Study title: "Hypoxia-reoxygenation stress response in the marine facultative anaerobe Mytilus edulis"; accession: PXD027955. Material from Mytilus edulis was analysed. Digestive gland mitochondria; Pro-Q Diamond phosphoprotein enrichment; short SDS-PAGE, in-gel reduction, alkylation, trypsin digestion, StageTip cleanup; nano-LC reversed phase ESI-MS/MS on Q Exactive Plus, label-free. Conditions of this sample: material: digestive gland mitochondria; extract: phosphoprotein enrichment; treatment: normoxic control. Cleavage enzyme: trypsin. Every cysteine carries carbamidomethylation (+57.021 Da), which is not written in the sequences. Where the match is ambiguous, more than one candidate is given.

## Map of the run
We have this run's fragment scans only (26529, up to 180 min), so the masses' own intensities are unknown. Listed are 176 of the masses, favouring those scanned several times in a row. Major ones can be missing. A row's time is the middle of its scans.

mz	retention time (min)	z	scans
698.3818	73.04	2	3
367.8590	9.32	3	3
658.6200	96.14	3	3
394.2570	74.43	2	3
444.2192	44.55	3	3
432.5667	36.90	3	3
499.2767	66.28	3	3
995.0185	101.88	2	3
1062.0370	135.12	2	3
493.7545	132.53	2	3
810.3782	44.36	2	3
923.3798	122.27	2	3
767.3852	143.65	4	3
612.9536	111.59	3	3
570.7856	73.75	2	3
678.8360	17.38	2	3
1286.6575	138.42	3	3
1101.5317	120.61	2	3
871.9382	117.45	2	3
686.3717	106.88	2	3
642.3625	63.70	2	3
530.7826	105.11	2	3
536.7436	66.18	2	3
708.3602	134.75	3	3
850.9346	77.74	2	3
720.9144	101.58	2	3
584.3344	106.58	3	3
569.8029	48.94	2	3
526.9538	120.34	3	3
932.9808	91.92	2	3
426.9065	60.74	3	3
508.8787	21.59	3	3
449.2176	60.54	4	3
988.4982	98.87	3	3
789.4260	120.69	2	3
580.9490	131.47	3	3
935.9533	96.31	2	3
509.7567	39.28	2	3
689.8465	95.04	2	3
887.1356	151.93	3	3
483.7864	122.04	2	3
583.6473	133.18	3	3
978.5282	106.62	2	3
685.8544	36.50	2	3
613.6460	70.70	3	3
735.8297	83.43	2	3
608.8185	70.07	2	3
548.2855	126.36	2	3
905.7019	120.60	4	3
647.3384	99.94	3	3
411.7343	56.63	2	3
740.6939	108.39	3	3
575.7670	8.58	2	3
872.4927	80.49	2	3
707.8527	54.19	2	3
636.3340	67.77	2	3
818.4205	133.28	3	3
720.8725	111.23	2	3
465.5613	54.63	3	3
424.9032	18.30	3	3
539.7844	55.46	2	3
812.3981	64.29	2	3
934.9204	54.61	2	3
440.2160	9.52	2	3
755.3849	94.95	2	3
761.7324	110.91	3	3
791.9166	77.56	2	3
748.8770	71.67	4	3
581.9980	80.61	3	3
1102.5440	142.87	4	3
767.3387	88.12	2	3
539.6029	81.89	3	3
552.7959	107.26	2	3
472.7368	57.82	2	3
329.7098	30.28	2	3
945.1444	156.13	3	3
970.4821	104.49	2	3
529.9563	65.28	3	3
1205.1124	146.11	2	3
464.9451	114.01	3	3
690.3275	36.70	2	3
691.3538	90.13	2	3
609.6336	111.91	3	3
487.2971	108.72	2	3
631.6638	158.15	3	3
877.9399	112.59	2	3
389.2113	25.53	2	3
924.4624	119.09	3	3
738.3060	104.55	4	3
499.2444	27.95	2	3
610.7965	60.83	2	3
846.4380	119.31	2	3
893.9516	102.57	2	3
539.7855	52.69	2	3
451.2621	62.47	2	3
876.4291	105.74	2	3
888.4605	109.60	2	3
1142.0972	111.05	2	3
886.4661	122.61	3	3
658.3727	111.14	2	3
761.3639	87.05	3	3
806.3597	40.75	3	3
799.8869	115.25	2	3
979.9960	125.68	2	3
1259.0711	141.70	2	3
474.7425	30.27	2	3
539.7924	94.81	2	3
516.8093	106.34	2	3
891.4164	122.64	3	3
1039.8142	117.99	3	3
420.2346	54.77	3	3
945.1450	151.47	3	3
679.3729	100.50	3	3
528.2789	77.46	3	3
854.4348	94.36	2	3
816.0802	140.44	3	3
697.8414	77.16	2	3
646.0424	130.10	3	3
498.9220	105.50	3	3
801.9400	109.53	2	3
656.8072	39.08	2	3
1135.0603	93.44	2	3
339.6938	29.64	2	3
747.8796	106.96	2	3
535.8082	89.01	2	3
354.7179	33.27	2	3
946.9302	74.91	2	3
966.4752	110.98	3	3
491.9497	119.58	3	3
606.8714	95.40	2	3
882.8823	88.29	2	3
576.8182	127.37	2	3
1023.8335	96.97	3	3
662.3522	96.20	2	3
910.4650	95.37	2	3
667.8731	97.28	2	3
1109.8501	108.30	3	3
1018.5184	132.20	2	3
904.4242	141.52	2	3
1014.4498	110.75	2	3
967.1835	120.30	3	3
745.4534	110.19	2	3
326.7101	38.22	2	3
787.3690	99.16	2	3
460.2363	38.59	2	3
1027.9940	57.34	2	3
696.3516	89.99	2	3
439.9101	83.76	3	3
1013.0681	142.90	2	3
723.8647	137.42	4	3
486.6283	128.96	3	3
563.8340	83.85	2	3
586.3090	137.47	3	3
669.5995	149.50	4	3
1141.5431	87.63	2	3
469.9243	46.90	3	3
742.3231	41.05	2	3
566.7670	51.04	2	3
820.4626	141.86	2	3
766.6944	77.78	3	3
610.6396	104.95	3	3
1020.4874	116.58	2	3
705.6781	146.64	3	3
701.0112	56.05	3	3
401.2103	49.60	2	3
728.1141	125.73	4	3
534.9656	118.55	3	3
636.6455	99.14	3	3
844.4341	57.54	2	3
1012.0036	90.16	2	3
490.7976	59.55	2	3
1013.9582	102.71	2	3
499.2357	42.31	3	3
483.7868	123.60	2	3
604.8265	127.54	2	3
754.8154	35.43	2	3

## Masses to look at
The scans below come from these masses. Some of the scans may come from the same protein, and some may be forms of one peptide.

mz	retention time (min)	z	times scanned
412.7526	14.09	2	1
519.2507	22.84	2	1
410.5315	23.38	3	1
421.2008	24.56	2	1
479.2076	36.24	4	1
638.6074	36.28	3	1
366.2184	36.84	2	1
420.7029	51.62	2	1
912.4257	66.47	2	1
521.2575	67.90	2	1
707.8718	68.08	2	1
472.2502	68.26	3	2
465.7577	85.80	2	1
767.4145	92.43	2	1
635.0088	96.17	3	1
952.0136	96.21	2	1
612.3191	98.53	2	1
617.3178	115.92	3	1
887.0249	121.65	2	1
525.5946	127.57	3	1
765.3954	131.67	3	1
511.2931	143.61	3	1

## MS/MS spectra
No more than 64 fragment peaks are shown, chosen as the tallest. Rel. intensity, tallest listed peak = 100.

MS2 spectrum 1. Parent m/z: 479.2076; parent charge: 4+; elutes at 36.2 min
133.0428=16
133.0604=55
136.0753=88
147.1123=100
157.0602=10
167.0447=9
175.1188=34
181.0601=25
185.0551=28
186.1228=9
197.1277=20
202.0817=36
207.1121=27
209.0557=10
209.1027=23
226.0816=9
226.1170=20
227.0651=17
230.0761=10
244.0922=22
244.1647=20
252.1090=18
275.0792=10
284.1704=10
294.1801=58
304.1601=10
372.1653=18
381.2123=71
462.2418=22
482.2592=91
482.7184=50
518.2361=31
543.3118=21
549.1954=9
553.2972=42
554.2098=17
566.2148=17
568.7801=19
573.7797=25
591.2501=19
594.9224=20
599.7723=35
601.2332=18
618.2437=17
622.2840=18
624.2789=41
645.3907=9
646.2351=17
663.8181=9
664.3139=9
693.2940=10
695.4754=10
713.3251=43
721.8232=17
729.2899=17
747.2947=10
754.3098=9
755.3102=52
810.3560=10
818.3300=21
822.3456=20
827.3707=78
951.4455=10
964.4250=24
Sequences that fit: {"DQDNDKYAHNCATSFK": "99%"}
Peak assignments: 133.04 is imm. C(cam), 136.08 is imm. Y, 147.11 is y1, 202.08 is internal-DN-28, 209.10 is internal-AH, 226.08 is b2-18, 227.07 is b2-17, 230.08 is internal-DN, 244.09 is b2, 252.11 is internal-HN, 275.08 is internal-NC, 294.18 is y2, 372.17 is internal-YAH, 381.21 is y3, 482.26 is y4, 482.72 is y8^2+, 518.24 is y9^2+, 553.30 is y5, 591.25 is y10-17^2+, 599.77 is y10^2+, 663.82 is y11^2+, 664.31 is y11^2+ 13C, 713.33 is y6, 827.37 is y7, 964.43 is y8

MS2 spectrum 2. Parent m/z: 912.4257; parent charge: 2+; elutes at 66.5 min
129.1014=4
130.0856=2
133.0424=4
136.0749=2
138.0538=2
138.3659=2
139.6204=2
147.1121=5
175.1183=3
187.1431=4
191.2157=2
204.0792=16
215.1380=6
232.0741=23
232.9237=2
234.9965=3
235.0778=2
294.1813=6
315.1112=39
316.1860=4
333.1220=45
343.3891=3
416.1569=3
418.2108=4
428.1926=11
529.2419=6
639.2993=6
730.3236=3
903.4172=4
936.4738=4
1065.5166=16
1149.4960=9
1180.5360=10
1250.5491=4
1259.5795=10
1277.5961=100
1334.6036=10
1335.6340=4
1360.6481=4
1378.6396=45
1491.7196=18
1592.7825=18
Sequences that fit: {"CATITPDEERVEEFK": "99%"}
Peak assignments: 129.10 is y1-18, 130.09 is y1-17, 133.04 is a1, 147.11 is y1, 187.14 is internal-TI-28, 204.08 is a2, 215.14 is internal-TI, 232.07 is b2, 294.18 is y2, 315.11 is b3-18, 316.19 is internal-TIT, 333.12 is b3, 428.19 is b4-18, 529.24 is b5-18, 639.30 is y10^2+, 903.42 is precursor-18^2+, 936.47 is y7, 1065.52 is y8, 1180.54 is y9, 1259.58 is y10-18, 1277.60 is y10, 1360.65 is y11-18, 1378.64 is y11, 1491.72 is y12, 1592.78 is y13

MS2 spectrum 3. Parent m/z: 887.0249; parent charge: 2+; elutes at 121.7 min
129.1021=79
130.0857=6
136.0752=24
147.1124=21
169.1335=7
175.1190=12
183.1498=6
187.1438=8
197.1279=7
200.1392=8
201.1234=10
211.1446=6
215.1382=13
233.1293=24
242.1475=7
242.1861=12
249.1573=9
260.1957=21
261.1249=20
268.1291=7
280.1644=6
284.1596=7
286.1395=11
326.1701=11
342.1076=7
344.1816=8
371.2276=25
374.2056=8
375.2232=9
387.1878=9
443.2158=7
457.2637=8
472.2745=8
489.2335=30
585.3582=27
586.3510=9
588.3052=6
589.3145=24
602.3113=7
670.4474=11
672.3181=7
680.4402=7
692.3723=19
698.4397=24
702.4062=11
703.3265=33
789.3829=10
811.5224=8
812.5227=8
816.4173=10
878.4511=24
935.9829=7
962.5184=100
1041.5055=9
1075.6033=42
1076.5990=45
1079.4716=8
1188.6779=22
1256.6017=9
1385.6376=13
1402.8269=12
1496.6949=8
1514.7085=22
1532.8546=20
Sequences that fit: {"IKETLILPYLDVDLK": "99%"}
Peak assignments: 129.10 is y1-18, 130.09 is y1-17, 136.08 is imm. Y, 147.11 is y1, 183.15 is internal-LP-28, 187.14 is internal-TL-28, 197.13 is internal-TL-18, 211.14 is internal-LP, 215.14 is internal-TL, 233.13 is internal-PY-28, 242.19 is b2, 260.20 is y2, 261.12 is internal-PY, 326.17 is internal-ETL-18, 344.18 is internal-ETL, 371.23 is b3, 374.21 is internal-LPY, 375.22 is y3, 457.26 is y4-17, 472.27 is b4, 489.23 is internal-PYLD, 585.36 is b5, 588.31 is internal-PYLDV, 589.31 is y5, 670.45 is a6, 680.44 is b6-18, 698.44 is b6, 702.41 is y6, 703.33 is internal-PYLDVD, 811.52 is b7, 962.52 is y8, 1075.60 is y9, 1076.60 is y9 13C, 1188.68 is y10, 1402.83 is y12

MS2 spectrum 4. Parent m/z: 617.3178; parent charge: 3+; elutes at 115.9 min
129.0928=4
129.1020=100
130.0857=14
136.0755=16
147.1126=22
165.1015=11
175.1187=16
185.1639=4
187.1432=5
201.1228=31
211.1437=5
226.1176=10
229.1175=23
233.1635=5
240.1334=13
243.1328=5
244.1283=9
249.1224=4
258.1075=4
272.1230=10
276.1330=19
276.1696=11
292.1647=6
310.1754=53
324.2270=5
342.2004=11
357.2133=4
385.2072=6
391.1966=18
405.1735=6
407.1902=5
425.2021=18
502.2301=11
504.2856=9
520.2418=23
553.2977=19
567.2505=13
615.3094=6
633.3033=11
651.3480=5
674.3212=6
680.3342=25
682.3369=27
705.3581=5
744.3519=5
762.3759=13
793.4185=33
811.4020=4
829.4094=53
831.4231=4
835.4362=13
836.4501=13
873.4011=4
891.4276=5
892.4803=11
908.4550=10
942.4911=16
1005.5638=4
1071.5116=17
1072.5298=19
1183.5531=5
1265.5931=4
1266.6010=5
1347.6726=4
Sequences that fit: {"FKDIFQEIFEKDYK": "99%"}
Peak assignments: 129.10 is y1-18, 130.09 is y1-17, 136.08 is imm. Y, 147.11 is y1, 244.13 is b4-17^2+, 276.17 is b2, 292.16 is y2-18, 310.18 is y2, 357.21 is internal-KDI, 391.20 is b3, 405.17 is internal-FQE, 407.19 is y3-18, 425.20 is y3, 504.29 is b4, 520.24 is internal-FEKD, 553.30 is y4, 651.35 is b5, 682.34 is y5, 762.38 is b6-17, 811.40 is y6-18, 829.41 is y6, 891.43 is b7-17, 908.46 is b7, 942.49 is y7

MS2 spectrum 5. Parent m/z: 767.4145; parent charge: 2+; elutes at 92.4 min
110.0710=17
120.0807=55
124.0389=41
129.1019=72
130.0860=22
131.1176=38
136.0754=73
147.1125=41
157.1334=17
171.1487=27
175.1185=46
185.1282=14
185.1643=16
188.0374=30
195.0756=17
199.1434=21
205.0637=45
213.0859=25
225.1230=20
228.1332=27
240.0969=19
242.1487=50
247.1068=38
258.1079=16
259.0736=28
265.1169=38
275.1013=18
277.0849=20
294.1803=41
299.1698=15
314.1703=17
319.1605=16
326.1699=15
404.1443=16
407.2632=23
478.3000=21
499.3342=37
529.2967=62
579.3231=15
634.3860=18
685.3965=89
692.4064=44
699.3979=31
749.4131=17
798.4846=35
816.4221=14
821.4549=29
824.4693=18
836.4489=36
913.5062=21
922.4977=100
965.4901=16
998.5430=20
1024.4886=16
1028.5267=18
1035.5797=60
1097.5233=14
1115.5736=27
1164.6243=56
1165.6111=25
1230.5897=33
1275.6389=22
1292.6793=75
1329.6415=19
Sequences that fit: {"LQQEITELQYLR": "99%"}
Peak assignments: 136.08 is imm. Y, 175.12 is y1, 225.12 is b2-17, 242.15 is b2, 579.32 is y4, 692.41 is y5, 821.45 is y6, 922.50 is y7, 1035.58 is y8, 1164.62 is y9, 1292.68 is y10

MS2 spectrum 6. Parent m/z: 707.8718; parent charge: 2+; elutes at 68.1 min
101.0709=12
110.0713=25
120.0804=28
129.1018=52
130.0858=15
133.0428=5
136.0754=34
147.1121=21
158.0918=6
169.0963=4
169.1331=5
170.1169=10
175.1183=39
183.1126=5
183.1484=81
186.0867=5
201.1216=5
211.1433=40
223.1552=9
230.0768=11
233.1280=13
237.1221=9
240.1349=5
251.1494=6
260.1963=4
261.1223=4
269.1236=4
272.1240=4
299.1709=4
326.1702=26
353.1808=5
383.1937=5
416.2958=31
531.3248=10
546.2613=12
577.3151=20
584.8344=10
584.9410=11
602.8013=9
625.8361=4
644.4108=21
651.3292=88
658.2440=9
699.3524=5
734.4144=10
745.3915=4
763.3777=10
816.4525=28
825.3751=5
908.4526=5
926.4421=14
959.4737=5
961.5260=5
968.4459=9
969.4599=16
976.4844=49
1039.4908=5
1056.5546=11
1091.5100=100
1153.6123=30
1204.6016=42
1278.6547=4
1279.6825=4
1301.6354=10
Sequences that fit: {"IPIDCGDIDIKR": "99%"}
Peak assignments: 133.04 is imm. C(cam), 158.09 is y1-17, 175.12 is y1, 183.15 is a2, 211.14 is b2, 326.17 is internal-PID, 416.30 is y3, 531.32 is y4, 546.26 is y9^2+, 602.80 is y10^2+, 644.41 is y5, 651.33 is y11^2+, 658.24 is internal-PIDCGD, 699.35 is precursor-17^2+, 816.45 is y7, 976.48 is y8, 1091.51 is y9, 1204.60 is y10, 1301.64 is y11

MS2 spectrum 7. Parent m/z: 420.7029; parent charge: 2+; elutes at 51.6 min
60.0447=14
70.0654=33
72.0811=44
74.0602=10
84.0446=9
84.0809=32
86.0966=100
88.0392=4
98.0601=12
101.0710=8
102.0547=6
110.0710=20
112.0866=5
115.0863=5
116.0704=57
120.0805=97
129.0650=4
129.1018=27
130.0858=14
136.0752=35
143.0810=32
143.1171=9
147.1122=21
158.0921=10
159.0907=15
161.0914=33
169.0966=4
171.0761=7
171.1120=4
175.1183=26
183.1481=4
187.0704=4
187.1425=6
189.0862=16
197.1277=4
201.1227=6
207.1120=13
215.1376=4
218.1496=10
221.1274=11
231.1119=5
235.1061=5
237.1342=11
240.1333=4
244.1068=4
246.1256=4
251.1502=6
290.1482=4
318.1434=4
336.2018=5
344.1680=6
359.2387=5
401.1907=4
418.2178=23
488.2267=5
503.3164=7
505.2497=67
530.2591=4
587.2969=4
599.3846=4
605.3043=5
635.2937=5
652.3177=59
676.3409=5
Sequences that fit: {"STFSGWR": "99%"}
Peak assignments: 60.04 is a1, 74.06 is imm. T, 112.09 is imm. R-17, 120.08 is imm. F, 158.09 is y1-17, 159.09 is imm. W, 161.09 is a2, 171.08 is b2-18, 175.12 is y1, 189.09 is b2, 318.14 is b3-18, 344.17 is y2-17, 401.19 is y3-17, 418.22 is y3, 488.23 is y4-17, 505.25 is y4, 635.29 is y5-17, 652.32 is y5

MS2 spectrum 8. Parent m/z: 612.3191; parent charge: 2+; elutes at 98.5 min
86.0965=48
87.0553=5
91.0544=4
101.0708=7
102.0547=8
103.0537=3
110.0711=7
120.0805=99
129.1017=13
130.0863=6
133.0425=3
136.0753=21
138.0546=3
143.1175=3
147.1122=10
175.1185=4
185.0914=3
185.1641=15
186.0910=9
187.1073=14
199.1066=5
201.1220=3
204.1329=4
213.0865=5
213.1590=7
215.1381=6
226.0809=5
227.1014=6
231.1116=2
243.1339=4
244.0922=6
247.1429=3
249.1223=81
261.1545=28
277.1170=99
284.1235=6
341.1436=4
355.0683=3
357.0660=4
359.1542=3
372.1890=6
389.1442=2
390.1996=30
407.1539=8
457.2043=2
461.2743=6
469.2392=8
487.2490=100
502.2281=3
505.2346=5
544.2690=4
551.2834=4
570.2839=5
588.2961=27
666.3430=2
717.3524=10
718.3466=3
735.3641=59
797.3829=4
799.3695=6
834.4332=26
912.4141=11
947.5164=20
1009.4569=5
Sequences that fit: {"FELVFTPEGGK": "99%"}
Peak assignments: 86.10 is imm. L/I, 102.05 is imm. E, 120.08 is imm. F, 129.10 is y1-18, 130.09 is y1-17, 147.11 is y1, 185.16 is internal-LV-28, 187.11 is y2-17, 199.11 is internal-TP, 204.13 is y2, 213.16 is internal-LV, 215.14 is internal-EL-28, 226.08 is internal-EGG-18, 227.10 is internal-PE, 243.13 is internal-EL, 244.09 is internal-EGG, 247.14 is internal-VF, 249.12 is a2, 261.15 is y3, 277.12 is b2, 284.12 is internal-PEG, 341.14 is internal-PEGG, 372.19 is b3-18, 390.20 is b3, 461.27 is internal-LVFT, 469.24 is y5-18, 487.25 is y5, 570.28 is y6-18, 588.30 is y6, 717.35 is y7-18, 735.36 is y7, 834.43 is b7, 947.52 is y9

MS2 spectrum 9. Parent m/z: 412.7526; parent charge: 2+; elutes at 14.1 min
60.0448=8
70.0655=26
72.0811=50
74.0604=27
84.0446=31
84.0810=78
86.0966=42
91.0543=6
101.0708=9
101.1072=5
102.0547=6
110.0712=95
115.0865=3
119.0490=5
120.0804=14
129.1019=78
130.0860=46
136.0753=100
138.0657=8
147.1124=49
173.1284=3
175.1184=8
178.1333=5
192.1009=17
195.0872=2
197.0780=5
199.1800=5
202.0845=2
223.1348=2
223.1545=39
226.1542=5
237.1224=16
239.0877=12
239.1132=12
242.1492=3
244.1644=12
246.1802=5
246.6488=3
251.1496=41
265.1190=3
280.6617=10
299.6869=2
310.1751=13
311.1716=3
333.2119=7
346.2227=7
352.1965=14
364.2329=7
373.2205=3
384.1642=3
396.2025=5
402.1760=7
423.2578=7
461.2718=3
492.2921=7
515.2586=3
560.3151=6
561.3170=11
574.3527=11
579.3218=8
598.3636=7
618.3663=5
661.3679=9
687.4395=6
Sequences that fit: {"HLIQSVK": "99%"}
Peak assignments: 60.04 is imm. S, 72.08 is imm. V, 84.04 is imm. Q-17, 84.08 is imm. K-17, 86.10 is imm. L/I, 101.07 is imm. Q, 101.11 is imm. K, 110.07 is imm. H, 129.10 is y1-18, 130.09 is y1-17, 147.11 is y1, 223.15 is a2, 242.15 is internal-IQ, 246.18 is y2, 246.65 is b4^2+, 251.15 is b2, 333.21 is y3, 346.22 is b3-18, 364.23 is b3, 461.27 is y4, 492.29 is b4, 561.32 is b5-18, 574.35 is y5, 579.32 is b5, 661.37 is b6-17, 687.44 is y6

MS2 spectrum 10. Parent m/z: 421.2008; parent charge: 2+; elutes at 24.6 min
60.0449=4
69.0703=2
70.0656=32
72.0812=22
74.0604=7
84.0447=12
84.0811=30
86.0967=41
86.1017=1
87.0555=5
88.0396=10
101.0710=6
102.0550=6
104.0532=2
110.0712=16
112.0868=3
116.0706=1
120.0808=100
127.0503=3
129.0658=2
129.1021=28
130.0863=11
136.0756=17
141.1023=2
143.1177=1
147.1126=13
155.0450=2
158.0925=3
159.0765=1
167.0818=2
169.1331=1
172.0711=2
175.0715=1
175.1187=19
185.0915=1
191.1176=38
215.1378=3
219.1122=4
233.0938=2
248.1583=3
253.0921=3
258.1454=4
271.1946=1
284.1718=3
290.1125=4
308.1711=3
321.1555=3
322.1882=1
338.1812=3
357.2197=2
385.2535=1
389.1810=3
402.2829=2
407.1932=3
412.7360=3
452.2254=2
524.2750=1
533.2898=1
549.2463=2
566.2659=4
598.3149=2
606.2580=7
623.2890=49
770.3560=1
Sequences that fit: {"AFGNNYR": "99%"}
Peak assignments: 87.06 is imm. N, 112.09 is imm. R-17, 120.08 is imm. F, 136.08 is imm. Y, 158.09 is y1-17, 172.07 is internal-GN, 175.12 is y1, 191.12 is a2, 219.11 is b2, 321.16 is y2-17, 338.18 is y2, 452.23 is y3, 566.27 is y4, 606.26 is y5-17, 623.29 is y5, 770.36 is y6

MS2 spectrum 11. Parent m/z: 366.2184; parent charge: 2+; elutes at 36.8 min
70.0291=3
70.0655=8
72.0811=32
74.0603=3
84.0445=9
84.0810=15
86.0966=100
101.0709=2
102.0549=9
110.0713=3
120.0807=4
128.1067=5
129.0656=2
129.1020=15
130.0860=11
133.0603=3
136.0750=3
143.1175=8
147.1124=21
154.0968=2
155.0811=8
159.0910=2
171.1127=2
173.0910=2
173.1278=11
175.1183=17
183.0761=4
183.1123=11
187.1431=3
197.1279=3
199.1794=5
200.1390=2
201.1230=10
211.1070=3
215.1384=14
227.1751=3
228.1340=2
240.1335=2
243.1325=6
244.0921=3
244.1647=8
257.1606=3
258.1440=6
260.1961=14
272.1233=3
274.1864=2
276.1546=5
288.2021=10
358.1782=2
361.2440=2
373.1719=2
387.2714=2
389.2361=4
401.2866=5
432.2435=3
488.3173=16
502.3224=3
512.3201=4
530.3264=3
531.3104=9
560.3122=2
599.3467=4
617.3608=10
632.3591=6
Sequences that fit: not identified

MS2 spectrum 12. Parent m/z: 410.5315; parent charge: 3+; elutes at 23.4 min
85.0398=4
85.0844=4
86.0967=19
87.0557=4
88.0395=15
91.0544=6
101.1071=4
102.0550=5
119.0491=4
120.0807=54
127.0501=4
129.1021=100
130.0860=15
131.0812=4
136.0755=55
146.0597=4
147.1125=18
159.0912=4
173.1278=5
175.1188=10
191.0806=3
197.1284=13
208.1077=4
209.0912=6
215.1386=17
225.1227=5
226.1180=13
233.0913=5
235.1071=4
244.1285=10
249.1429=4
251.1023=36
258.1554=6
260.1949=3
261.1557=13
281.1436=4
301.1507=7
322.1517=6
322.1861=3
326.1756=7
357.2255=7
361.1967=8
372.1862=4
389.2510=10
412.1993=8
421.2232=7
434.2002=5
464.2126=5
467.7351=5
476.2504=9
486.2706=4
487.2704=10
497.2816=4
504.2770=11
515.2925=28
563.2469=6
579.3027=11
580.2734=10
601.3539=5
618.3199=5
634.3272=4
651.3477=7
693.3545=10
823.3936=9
Sequences that fit: {"DYKGDFDKNK": "99%"}
Peak assignments: 87.06 is imm. N, 88.04 is a1, 101.11 is imm. K, 120.08 is imm. F, 129.10 is y1-18, 130.09 is y1-17, 131.08 is y2^2+, 136.08 is imm. Y, 147.11 is y1, 244.13 is y2-17, 251.10 is a2, 261.16 is y2, 301.15 is internal-KGD, 326.18 is y5^2+, 372.19 is y9^3+, 389.25 is y3, 412.20 is y7^2+, 464.21 is b4, 467.74 is y8-17^2+, 476.25 is y8^2+, 486.27 is y4-18, 504.28 is y4, 651.35 is y5, 823.39 is y7

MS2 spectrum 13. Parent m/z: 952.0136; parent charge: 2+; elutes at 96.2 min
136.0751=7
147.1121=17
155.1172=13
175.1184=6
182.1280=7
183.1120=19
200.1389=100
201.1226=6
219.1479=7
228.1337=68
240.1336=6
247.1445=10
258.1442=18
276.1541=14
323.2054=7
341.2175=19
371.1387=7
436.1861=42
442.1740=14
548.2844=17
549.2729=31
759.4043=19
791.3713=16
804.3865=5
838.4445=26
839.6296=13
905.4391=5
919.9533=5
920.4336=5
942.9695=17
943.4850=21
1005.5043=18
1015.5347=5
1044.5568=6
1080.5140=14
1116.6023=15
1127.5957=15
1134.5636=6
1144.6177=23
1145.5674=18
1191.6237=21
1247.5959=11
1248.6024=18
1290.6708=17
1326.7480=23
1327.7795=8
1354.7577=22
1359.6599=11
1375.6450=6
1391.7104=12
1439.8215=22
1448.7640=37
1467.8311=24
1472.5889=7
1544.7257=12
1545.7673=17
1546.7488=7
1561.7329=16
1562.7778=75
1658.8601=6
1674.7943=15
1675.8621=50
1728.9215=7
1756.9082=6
Sequences that fit: {"NILNGTVFREPILCEK": "99%"}
Peak assignments: 147.11 is y1, 183.11 is internal-TV-18, 200.14 is a2, 201.12 is internal-TV, 219.15 is internal-VF-28, 228.13 is b2, 247.14 is internal-VF, 258.14 is y2-18, 276.15 is y2, 323.21 is b3-18, 341.22 is b3, 436.19 is y3, 549.27 is y4, 759.40 is y6, 838.44 is y14^2+, 943.49 is precursor-17^2+, 1044.56 is y8, 1127.60 is b10-17, 1144.62 is b10, 1191.62 is y9, 1290.67 is y10, 1326.75 is a12, 1354.76 is b12, 1391.71 is y11, 1448.76 is y12, 1467.83 is b13, 1545.77 is y13-17, 1562.78 is y13, 1658.86 is y14-17, 1675.86 is y14, 1756.91 is b15
Likely interfering peptide: QVIGEQNQTIQDLMER (2+, m/z 951.48): 175.12 is y1, 548.28 is y4, 791.37 is y6, 1005.50 is y8, 1247.60 is y10, 1561.73 is y13

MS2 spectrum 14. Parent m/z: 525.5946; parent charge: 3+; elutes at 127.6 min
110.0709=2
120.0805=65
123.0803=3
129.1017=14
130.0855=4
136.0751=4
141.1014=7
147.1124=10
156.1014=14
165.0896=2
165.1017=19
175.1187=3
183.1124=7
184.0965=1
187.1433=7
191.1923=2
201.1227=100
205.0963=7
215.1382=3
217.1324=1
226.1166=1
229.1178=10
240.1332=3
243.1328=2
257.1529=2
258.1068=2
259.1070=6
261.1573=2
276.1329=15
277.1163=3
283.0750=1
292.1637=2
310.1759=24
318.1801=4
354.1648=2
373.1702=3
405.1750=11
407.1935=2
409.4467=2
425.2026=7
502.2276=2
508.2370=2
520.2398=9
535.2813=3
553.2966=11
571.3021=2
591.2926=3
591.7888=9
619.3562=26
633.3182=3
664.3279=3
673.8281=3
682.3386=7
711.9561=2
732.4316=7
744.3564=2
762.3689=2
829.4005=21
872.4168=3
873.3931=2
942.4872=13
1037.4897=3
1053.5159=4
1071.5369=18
Compared with scan 4, this peptide measures about 275.17 Da lighter. The peaks in common include that scan's y1, y2, y3, y4, y5, y6 and y7. Moved by the same mass: scan 4's b4 to 229.12 (b2 here).
Sequences that fit: {"DIFQEIFEKDYK": "99%"}
Peak assignments: 120.08 is imm. F, 129.10 is y1-18, 130.09 is y1-17, 136.08 is imm. Y, 147.11 is y1, 201.12 is a2, 215.14 is internal-EI-28, 229.12 is b2, 243.13 is internal-EI, 258.11 is internal-QE, 259.11 is internal-FE-18, 261.16 is internal-IF, 276.13 is internal-FQ, 277.12 is internal-FE, 292.16 is y2-18, 310.18 is y2, 373.17 is internal-EKD, 405.18 is internal-FQE, 407.19 is y3-18, 425.20 is y3, 520.24 is internal-FEKD, 535.28 is y4-18, 553.30 is y4, 591.29 is y9-18^2+, 591.79 is y9-17^2+, 664.33 is y5-18, 673.83 is y10^2+, 682.34 is y5, 829.40 is y6, 942.49 is y7, 1053.52 is y8-18, 1071.54 is y8

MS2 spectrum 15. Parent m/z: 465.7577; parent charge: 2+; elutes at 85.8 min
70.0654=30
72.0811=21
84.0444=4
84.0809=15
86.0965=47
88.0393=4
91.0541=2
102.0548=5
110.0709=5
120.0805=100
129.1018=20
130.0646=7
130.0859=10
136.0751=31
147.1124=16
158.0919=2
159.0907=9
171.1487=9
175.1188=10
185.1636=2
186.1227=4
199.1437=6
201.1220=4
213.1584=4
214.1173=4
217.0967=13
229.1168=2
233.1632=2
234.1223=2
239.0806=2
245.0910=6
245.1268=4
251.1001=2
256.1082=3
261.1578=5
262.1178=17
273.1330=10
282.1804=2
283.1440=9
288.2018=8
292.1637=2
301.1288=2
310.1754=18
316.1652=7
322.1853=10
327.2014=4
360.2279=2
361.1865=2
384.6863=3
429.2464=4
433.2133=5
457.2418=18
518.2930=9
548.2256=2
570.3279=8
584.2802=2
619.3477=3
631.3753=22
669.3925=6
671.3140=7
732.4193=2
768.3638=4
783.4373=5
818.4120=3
Sequences that fit: {"FNVIFYK": "98%"}
Peak assignments: 72.08 is imm. V, 84.08 is imm. K-17, 86.10 is imm. L/I, 120.08 is imm. F, 129.10 is y1-18, 130.09 is y1-17, 136.08 is imm. Y, 147.11 is y1, 185.16 is internal-VI-28, 186.12 is internal-NV-28, 213.16 is internal-VI, 214.12 is internal-NV, 233.16 is internal-IF-28, 234.12 is a2, 245.09 is b2-17, 261.16 is internal-IF, 262.12 is b2, 292.16 is y2-18, 310.18 is y2, 327.20 is internal-NVI, 360.23 is internal-VIF, 361.19 is b3, 457.24 is y3, 570.33 is y4, 669.39 is y5, 783.44 is y6

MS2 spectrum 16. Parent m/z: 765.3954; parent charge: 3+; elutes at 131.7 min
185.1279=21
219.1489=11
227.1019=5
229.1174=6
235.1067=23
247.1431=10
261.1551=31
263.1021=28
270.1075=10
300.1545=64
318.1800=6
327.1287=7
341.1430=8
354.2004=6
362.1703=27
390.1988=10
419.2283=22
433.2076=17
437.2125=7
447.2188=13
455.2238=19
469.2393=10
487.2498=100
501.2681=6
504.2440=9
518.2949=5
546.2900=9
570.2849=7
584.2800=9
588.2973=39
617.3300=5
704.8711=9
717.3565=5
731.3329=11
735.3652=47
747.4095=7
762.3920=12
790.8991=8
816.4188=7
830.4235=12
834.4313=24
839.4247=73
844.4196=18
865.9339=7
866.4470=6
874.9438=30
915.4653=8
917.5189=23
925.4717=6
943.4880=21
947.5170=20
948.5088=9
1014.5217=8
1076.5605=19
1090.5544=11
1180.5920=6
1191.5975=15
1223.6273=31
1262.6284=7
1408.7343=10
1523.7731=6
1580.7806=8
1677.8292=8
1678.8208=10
Compared with scan 8, this peptide measures about 1070.54 Da heavier. Recurring here: scan 8's y3, y5, y6, y7 and y9.
Sequences that fit: {"ALDFVAPGN(deam)GKFELVFTPEGGK": "99%"}
Peak assignments: 185.13 is b2, 219.15 is internal-FV-28, 227.10 is internal-PE, 229.12 is internal-LD, 235.11 is internal-DF-28, 247.14 is internal-FV, 261.16 is y3, 263.10 is internal-DF, 270.11 is internal-PGN(deam), 300.15 is b3, 318.18 is internal-FVA, 327.13 is internal-PGN(deam)G, 341.14 is internal-APGN(deam), 362.17 is internal-DFV, 390.20 is y4, 419.23 is a4, 433.21 is internal-DFVA, 447.22 is b4, 455.22 is internal-PGN(deam)GK, 469.24 is y5-18, 487.25 is y5, 518.29 is a5, 546.29 is b5, 570.28 is y6-18, 588.30 is y6, 617.33 is b6, 704.87 is y13^2+, 717.36 is y7-18, 735.37 is y7, 762.39 is y14^2+, 790.90 is y15^2+, 816.42 is y8-18, 830.42 is y16-18^2+, 834.43 is y8, 839.42 is y16^2+, 865.93 is y17-18^2+, 874.94 is y17^2+, 915.47 is y18-18^2+, 947.52 is y9, 1076.56 is y10, 1223.63 is y11, 1408.73 is y13, 1523.77 is y14, 1580.78 is y15, 1677.83 is y16, 1678.82 is y16 13C

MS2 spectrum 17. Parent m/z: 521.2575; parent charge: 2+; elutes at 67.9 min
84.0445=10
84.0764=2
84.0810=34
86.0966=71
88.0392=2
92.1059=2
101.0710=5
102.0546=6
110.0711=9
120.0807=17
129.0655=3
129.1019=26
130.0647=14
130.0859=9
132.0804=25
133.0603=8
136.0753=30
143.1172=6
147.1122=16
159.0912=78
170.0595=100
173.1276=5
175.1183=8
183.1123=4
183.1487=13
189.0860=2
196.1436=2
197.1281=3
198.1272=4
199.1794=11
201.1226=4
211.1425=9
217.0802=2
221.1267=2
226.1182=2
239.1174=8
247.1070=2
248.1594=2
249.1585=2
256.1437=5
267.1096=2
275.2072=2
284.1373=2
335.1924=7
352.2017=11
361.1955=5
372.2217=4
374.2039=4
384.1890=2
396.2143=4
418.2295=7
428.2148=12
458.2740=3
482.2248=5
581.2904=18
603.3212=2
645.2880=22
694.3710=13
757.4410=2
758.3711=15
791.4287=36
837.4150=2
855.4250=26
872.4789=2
Sequences that fit: {"WPLYM(ox)STK": "99%"}
Peak assignments: 84.08 is imm. K-17, 86.10 is imm. L/I, 129.10 is y1-18, 130.09 is y1-17, 136.08 is imm. Y, 147.11 is y1, 159.09 is imm. W, 248.16 is y2, 256.14 is a2, 284.14 is b2, 335.19 is y3, 374.20 is internal-PLY, 396.21 is y7-64^2+, 418.23 is y4-64, 428.21 is y7^2+, 482.22 is y4, 581.29 is y5-64, 645.29 is y5, 694.37 is y6-64, 758.37 is y6, 791.43 is y7-64, 837.42 is y7-18, 855.43 is y7

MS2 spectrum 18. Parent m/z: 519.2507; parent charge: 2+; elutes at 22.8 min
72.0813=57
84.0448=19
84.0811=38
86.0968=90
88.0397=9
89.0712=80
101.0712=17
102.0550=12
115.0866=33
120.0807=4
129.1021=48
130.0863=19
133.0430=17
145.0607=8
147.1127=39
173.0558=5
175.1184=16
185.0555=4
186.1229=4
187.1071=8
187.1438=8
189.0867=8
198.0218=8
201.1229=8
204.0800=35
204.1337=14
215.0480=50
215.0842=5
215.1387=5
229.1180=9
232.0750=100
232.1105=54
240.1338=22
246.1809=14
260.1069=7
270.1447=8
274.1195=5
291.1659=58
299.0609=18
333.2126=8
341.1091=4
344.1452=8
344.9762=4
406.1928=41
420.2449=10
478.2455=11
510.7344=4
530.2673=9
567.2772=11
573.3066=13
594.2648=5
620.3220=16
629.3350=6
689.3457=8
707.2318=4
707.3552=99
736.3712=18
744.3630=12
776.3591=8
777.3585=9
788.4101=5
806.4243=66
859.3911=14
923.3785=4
Sequences that fit: {"ACVSTIDSGK": "99%"}
Peak assignments: 72.08 is imm. V, 84.08 is imm. K-17, 86.10 is imm. L/I, 88.04 is imm. D, 129.10 is y1-18, 130.09 is y1-17, 133.04 is imm. C(cam), 145.06 is internal-SG, 147.11 is y1, 186.12 is y2-18, 187.11 is y2-17, 187.14 is internal-TI-28, 189.09 is internal-ST, 201.12 is internal-ID-28, 204.08 is a2, 204.13 is y2, 215.14 is internal-TI, 229.12 is internal-ID, 232.08 is b2, 232.11 is internal-CV-28, 260.11 is internal-CV, 291.17 is y3, 406.19 is y4, 510.73 is precursor-17^2+, 620.32 is y6, 689.35 is y7-18, 707.36 is y7, 788.41 is y8-18, 806.42 is y8

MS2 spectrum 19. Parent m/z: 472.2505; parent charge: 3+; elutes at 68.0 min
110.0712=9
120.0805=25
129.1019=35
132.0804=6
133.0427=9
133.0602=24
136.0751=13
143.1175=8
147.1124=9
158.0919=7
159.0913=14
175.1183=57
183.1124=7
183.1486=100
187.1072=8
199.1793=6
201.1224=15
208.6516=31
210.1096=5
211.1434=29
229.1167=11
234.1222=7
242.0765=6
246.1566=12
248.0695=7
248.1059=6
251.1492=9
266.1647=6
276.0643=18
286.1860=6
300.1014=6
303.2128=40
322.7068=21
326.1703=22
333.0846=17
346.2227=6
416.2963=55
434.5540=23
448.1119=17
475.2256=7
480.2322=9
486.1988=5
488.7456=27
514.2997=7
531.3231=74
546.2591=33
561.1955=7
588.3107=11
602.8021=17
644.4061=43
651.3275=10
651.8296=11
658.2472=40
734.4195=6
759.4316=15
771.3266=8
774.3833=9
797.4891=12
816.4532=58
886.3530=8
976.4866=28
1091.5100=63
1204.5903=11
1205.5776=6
The same neutral mass as scan 6, in a different charge state and at about the same time. Recurring here: that scan's y5, y7, y8, y9, y9^2+, y10, y10^2+ and y11^2+.
Sequences that fit: {"IPIDCGDIDIKR": "99%"}
Peak assignments: 133.04 is imm. C(cam), 158.09 is y1-17, 175.12 is y1, 183.15 is a2, 201.12 is internal-ID-28, 208.65 is y3^2+, 211.14 is b2, 229.12 is internal-ID, 248.07 is internal-DC-28, 266.16 is y4^2+, 276.06 is internal-DC, 286.19 is y2-17, 303.21 is y2, 322.71 is y5^2+, 326.17 is internal-PID, 333.08 is internal-DCG, 416.30 is y3, 434.55 is y11^3+, 448.11 is internal-DCGD, 480.23 is y8-17^2+, 486.20 is internal-PIDC, 488.75 is y8^2+, 514.30 is y4-17, 531.32 is y4, 546.26 is y9^2+, 602.80 is y10^2+, 644.41 is y5, 651.33 is y11^2+, 651.83 is y11^2+ 13C, 658.25 is internal-PIDCGD, 759.43 is y6, 771.33 is b7, 816.45 is y7, 976.49 is y8, 1091.51 is y9, 1204.59 is y10

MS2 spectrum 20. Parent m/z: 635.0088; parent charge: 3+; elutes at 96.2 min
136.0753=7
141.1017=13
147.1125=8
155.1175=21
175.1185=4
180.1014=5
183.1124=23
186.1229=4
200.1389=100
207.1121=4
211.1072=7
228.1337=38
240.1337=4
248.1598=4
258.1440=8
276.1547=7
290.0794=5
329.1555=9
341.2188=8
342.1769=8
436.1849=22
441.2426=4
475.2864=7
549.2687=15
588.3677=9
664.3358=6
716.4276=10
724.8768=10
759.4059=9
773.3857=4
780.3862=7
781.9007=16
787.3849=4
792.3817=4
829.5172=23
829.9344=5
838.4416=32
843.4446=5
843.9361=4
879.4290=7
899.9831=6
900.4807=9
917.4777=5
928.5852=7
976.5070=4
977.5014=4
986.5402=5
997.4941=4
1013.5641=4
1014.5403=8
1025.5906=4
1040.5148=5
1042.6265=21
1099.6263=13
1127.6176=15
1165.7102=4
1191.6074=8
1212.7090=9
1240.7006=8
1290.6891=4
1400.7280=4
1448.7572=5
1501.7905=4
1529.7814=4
The same neutral mass as scan 13, in a different charge state and at about the same time. Recurring here: scan 13's y2, y3, y4, y6, y9, y10, y12 and y14^2+.
Sequences that fit: {"NILNGTVFREPILCEK": "99%"}
Peak assignments: 147.11 is y1, 200.14 is a2, 211.11 is b2-17, 228.13 is b2, 258.14 is y2-18, 276.15 is y2, 290.08 is internal-CE, 341.22 is b3, 436.18 is y3, 549.27 is y4, 724.88 is y12^2+, 759.41 is y6, 773.39 is y13-17^2+, 781.90 is y13^2+, 829.93 is y14-17^2+, 838.44 is y14^2+, 1191.61 is y9, 1290.69 is y10, 1448.76 is y12

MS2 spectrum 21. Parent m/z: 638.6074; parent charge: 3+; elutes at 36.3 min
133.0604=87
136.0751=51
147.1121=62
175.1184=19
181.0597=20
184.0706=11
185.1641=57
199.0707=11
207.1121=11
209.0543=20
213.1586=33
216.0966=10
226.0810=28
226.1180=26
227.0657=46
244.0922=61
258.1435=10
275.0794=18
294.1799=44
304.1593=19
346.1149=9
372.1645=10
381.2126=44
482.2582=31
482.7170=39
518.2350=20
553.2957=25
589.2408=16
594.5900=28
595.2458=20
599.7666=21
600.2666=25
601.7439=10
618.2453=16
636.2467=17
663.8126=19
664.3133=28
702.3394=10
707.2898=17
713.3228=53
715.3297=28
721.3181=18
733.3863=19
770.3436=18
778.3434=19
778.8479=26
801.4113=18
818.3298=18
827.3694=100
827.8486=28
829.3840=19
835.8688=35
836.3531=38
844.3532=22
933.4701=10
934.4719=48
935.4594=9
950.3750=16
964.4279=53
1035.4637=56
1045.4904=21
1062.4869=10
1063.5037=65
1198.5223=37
Same neutral mass as scan 1, in a different charge state and at about the same time. Shared peaks include that scan's y5, y6, y7, y8, y8^2+, y9^2+, y10^2+ and y11^2+.
Sequences that fit: {"DQDNDKYAHNCATSFK": "99%"}
Peak assignments: 136.08 is imm. Y, 147.11 is y1, 216.10 is a2, 226.08 is b2-18, 227.07 is b2-17, 244.09 is b2, 275.08 is internal-NC, 294.18 is y2, 346.11 is internal-NCA, 372.16 is internal-YAH, 381.21 is y3, 482.26 is y4, 482.72 is y8^2+, 518.24 is y9^2+, 553.30 is y5, 599.77 is y10^2+, 600.27 is y15^3+, 663.81 is y11^2+, 664.31 is y11^2+ 13C, 713.32 is y6, 721.32 is y12^2+, 778.34 is y13^2+, 778.85 is y13^2+ 13C, 827.37 is y7, 835.87 is y14^2+, 950.38 is b8, 964.43 is y8, 1035.46 is y9, 1198.52 is y10

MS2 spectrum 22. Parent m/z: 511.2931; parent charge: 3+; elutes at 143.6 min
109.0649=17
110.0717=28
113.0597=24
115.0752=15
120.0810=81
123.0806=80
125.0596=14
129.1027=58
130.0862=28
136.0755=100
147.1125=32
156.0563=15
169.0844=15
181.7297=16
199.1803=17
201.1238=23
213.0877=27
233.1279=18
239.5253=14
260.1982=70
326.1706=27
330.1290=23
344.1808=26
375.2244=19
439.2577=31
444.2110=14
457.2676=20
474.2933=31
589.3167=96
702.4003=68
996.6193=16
Relative to scan 3, the neutral mass is about 241.18 Da lighter. The peaks in common include that scan's y1, y2, y3, y5 and y6. Shifted by that mass: scan 3's b5 to 344.18 (b3 here), b6 to 457.27 (b4 here).
Sequences that fit: {"ETLILPYLDVDLK": "99%"}
Peak assignments: 129.10 is y1-18, 130.09 is y1-17, 136.08 is imm. Y, 147.11 is y1, 213.09 is b2-18, 260.20 is y2, 326.17 is b3-18, 330.13 is internal-DVD, 344.18 is b3, 375.22 is y3, 439.26 is b4-18, 457.27 is b4, 474.29 is y4, 589.32 is y5, 702.40 is y6

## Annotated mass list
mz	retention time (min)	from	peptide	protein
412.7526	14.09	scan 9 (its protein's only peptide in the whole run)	HLIQSVK	Uncharacterized protein (A0A8S3QNZ2) (rests on one peptide)
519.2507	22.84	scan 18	ACVSTIDSGK	Isocitrate dehydrogenase [NADP] (A0A8S3VHW6)
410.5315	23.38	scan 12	DYKGDFDKNK	Isocitrate dehydrogenase [NADP] (A0A8S3VHW6)
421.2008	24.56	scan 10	AFGNNYR	Uncharacterized protein (A0A8S3R3W9)
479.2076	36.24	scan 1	DQDNDKYAHNCATSFK	Fibrinogen C-terminal domain-containing protein (A0A8S3UEG2)
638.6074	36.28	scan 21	DQDNDKYAHNCATSFK	Fibrinogen C-terminal domain-containing protein (A0A8S3UEG2)
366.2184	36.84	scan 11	unlabelled	-
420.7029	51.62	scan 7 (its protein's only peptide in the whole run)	STFSGWR	C1q domain-containing protein (A0A8S3UY25) (rests on one peptide)
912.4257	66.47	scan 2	CATITPDEERVEEFK	Isocitrate dehydrogenase [NADP] (A0A8S3VHW6)
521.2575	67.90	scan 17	WPLYM(ox)STK	Isocitrate dehydrogenase [NADP] (A0A8S3VHW6)
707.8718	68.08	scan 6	IPIDCGDIDIKR	Fibrinogen C-terminal domain-containing protein (A0A8S3UEG2)
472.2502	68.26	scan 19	IPIDCGDIDIKR	Fibrinogen C-terminal domain-containing protein (A0A8S3UEG2)
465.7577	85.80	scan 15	FNVIFYK	Uncharacterized protein (A0A8S3R3W9)
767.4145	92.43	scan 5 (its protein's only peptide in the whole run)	LQQEITELQYLR	RALBP1 (A0A8S3RU12) (rests on one peptide)
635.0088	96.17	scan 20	NILNGTVFREPILCEK	Isocitrate dehydrogenase [NADP] (A0A8S3VHW6)
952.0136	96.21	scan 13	NILNGTVFREPILCEK	Isocitrate dehydrogenase [NADP] (A0A8S3VHW6)
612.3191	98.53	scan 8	FELVFTPEGGK	Isocitrate dehydrogenase [NADP] (A0A8S3VHW6)
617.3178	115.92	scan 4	FKDIFQEIFEKDYK	Isocitrate dehydrogenase [NADP] (A0A8S3VHW6)
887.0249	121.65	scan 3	IKETLILPYLDVDLK	Isocitrate dehydrogenase [NADP] (A0A8S3VHW6)
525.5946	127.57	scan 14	DIFQEIFEKDYK	Isocitrate dehydrogenase [NADP] (A0A8S3VHW6)
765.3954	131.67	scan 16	ALDFVAPGN(deam)GKFELVFTPEGGK	Isocitrate dehydrogenase [NADP] (A0A8S3VHW6)
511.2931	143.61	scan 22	ETLILPYLDVDLK	Isocitrate dehydrogenase [NADP] (A0A8S3VHW6)

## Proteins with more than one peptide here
- Scans 1, 6, 19 and 21: 2 peptides of Fibrinogen C-terminal domain-containing protein (MEDL_52895, A0A8S3UEG2). These scans cover residues 34-45 and 180-195 of its 247 residues.
- Scans 2, 3, 4, 8, 12, 13, 14, 16, 17, 18, 20 and 22: 11 peptides of Isocitrate dehydrogenase [NADP] (MEDL_67662, A0A8S3VHW6). These scans cover residues 64-78, 111-125, 139-154, 179-200, 242-249, 260-280 and 399-408 of its 448 residues.
- Scans 10 and 15: 2 peptides of Uncharacterized protein (MEDL_17972, A0A8S3R3W9). These scans cover residues 335-341 and 960-966 of its 1003 residues.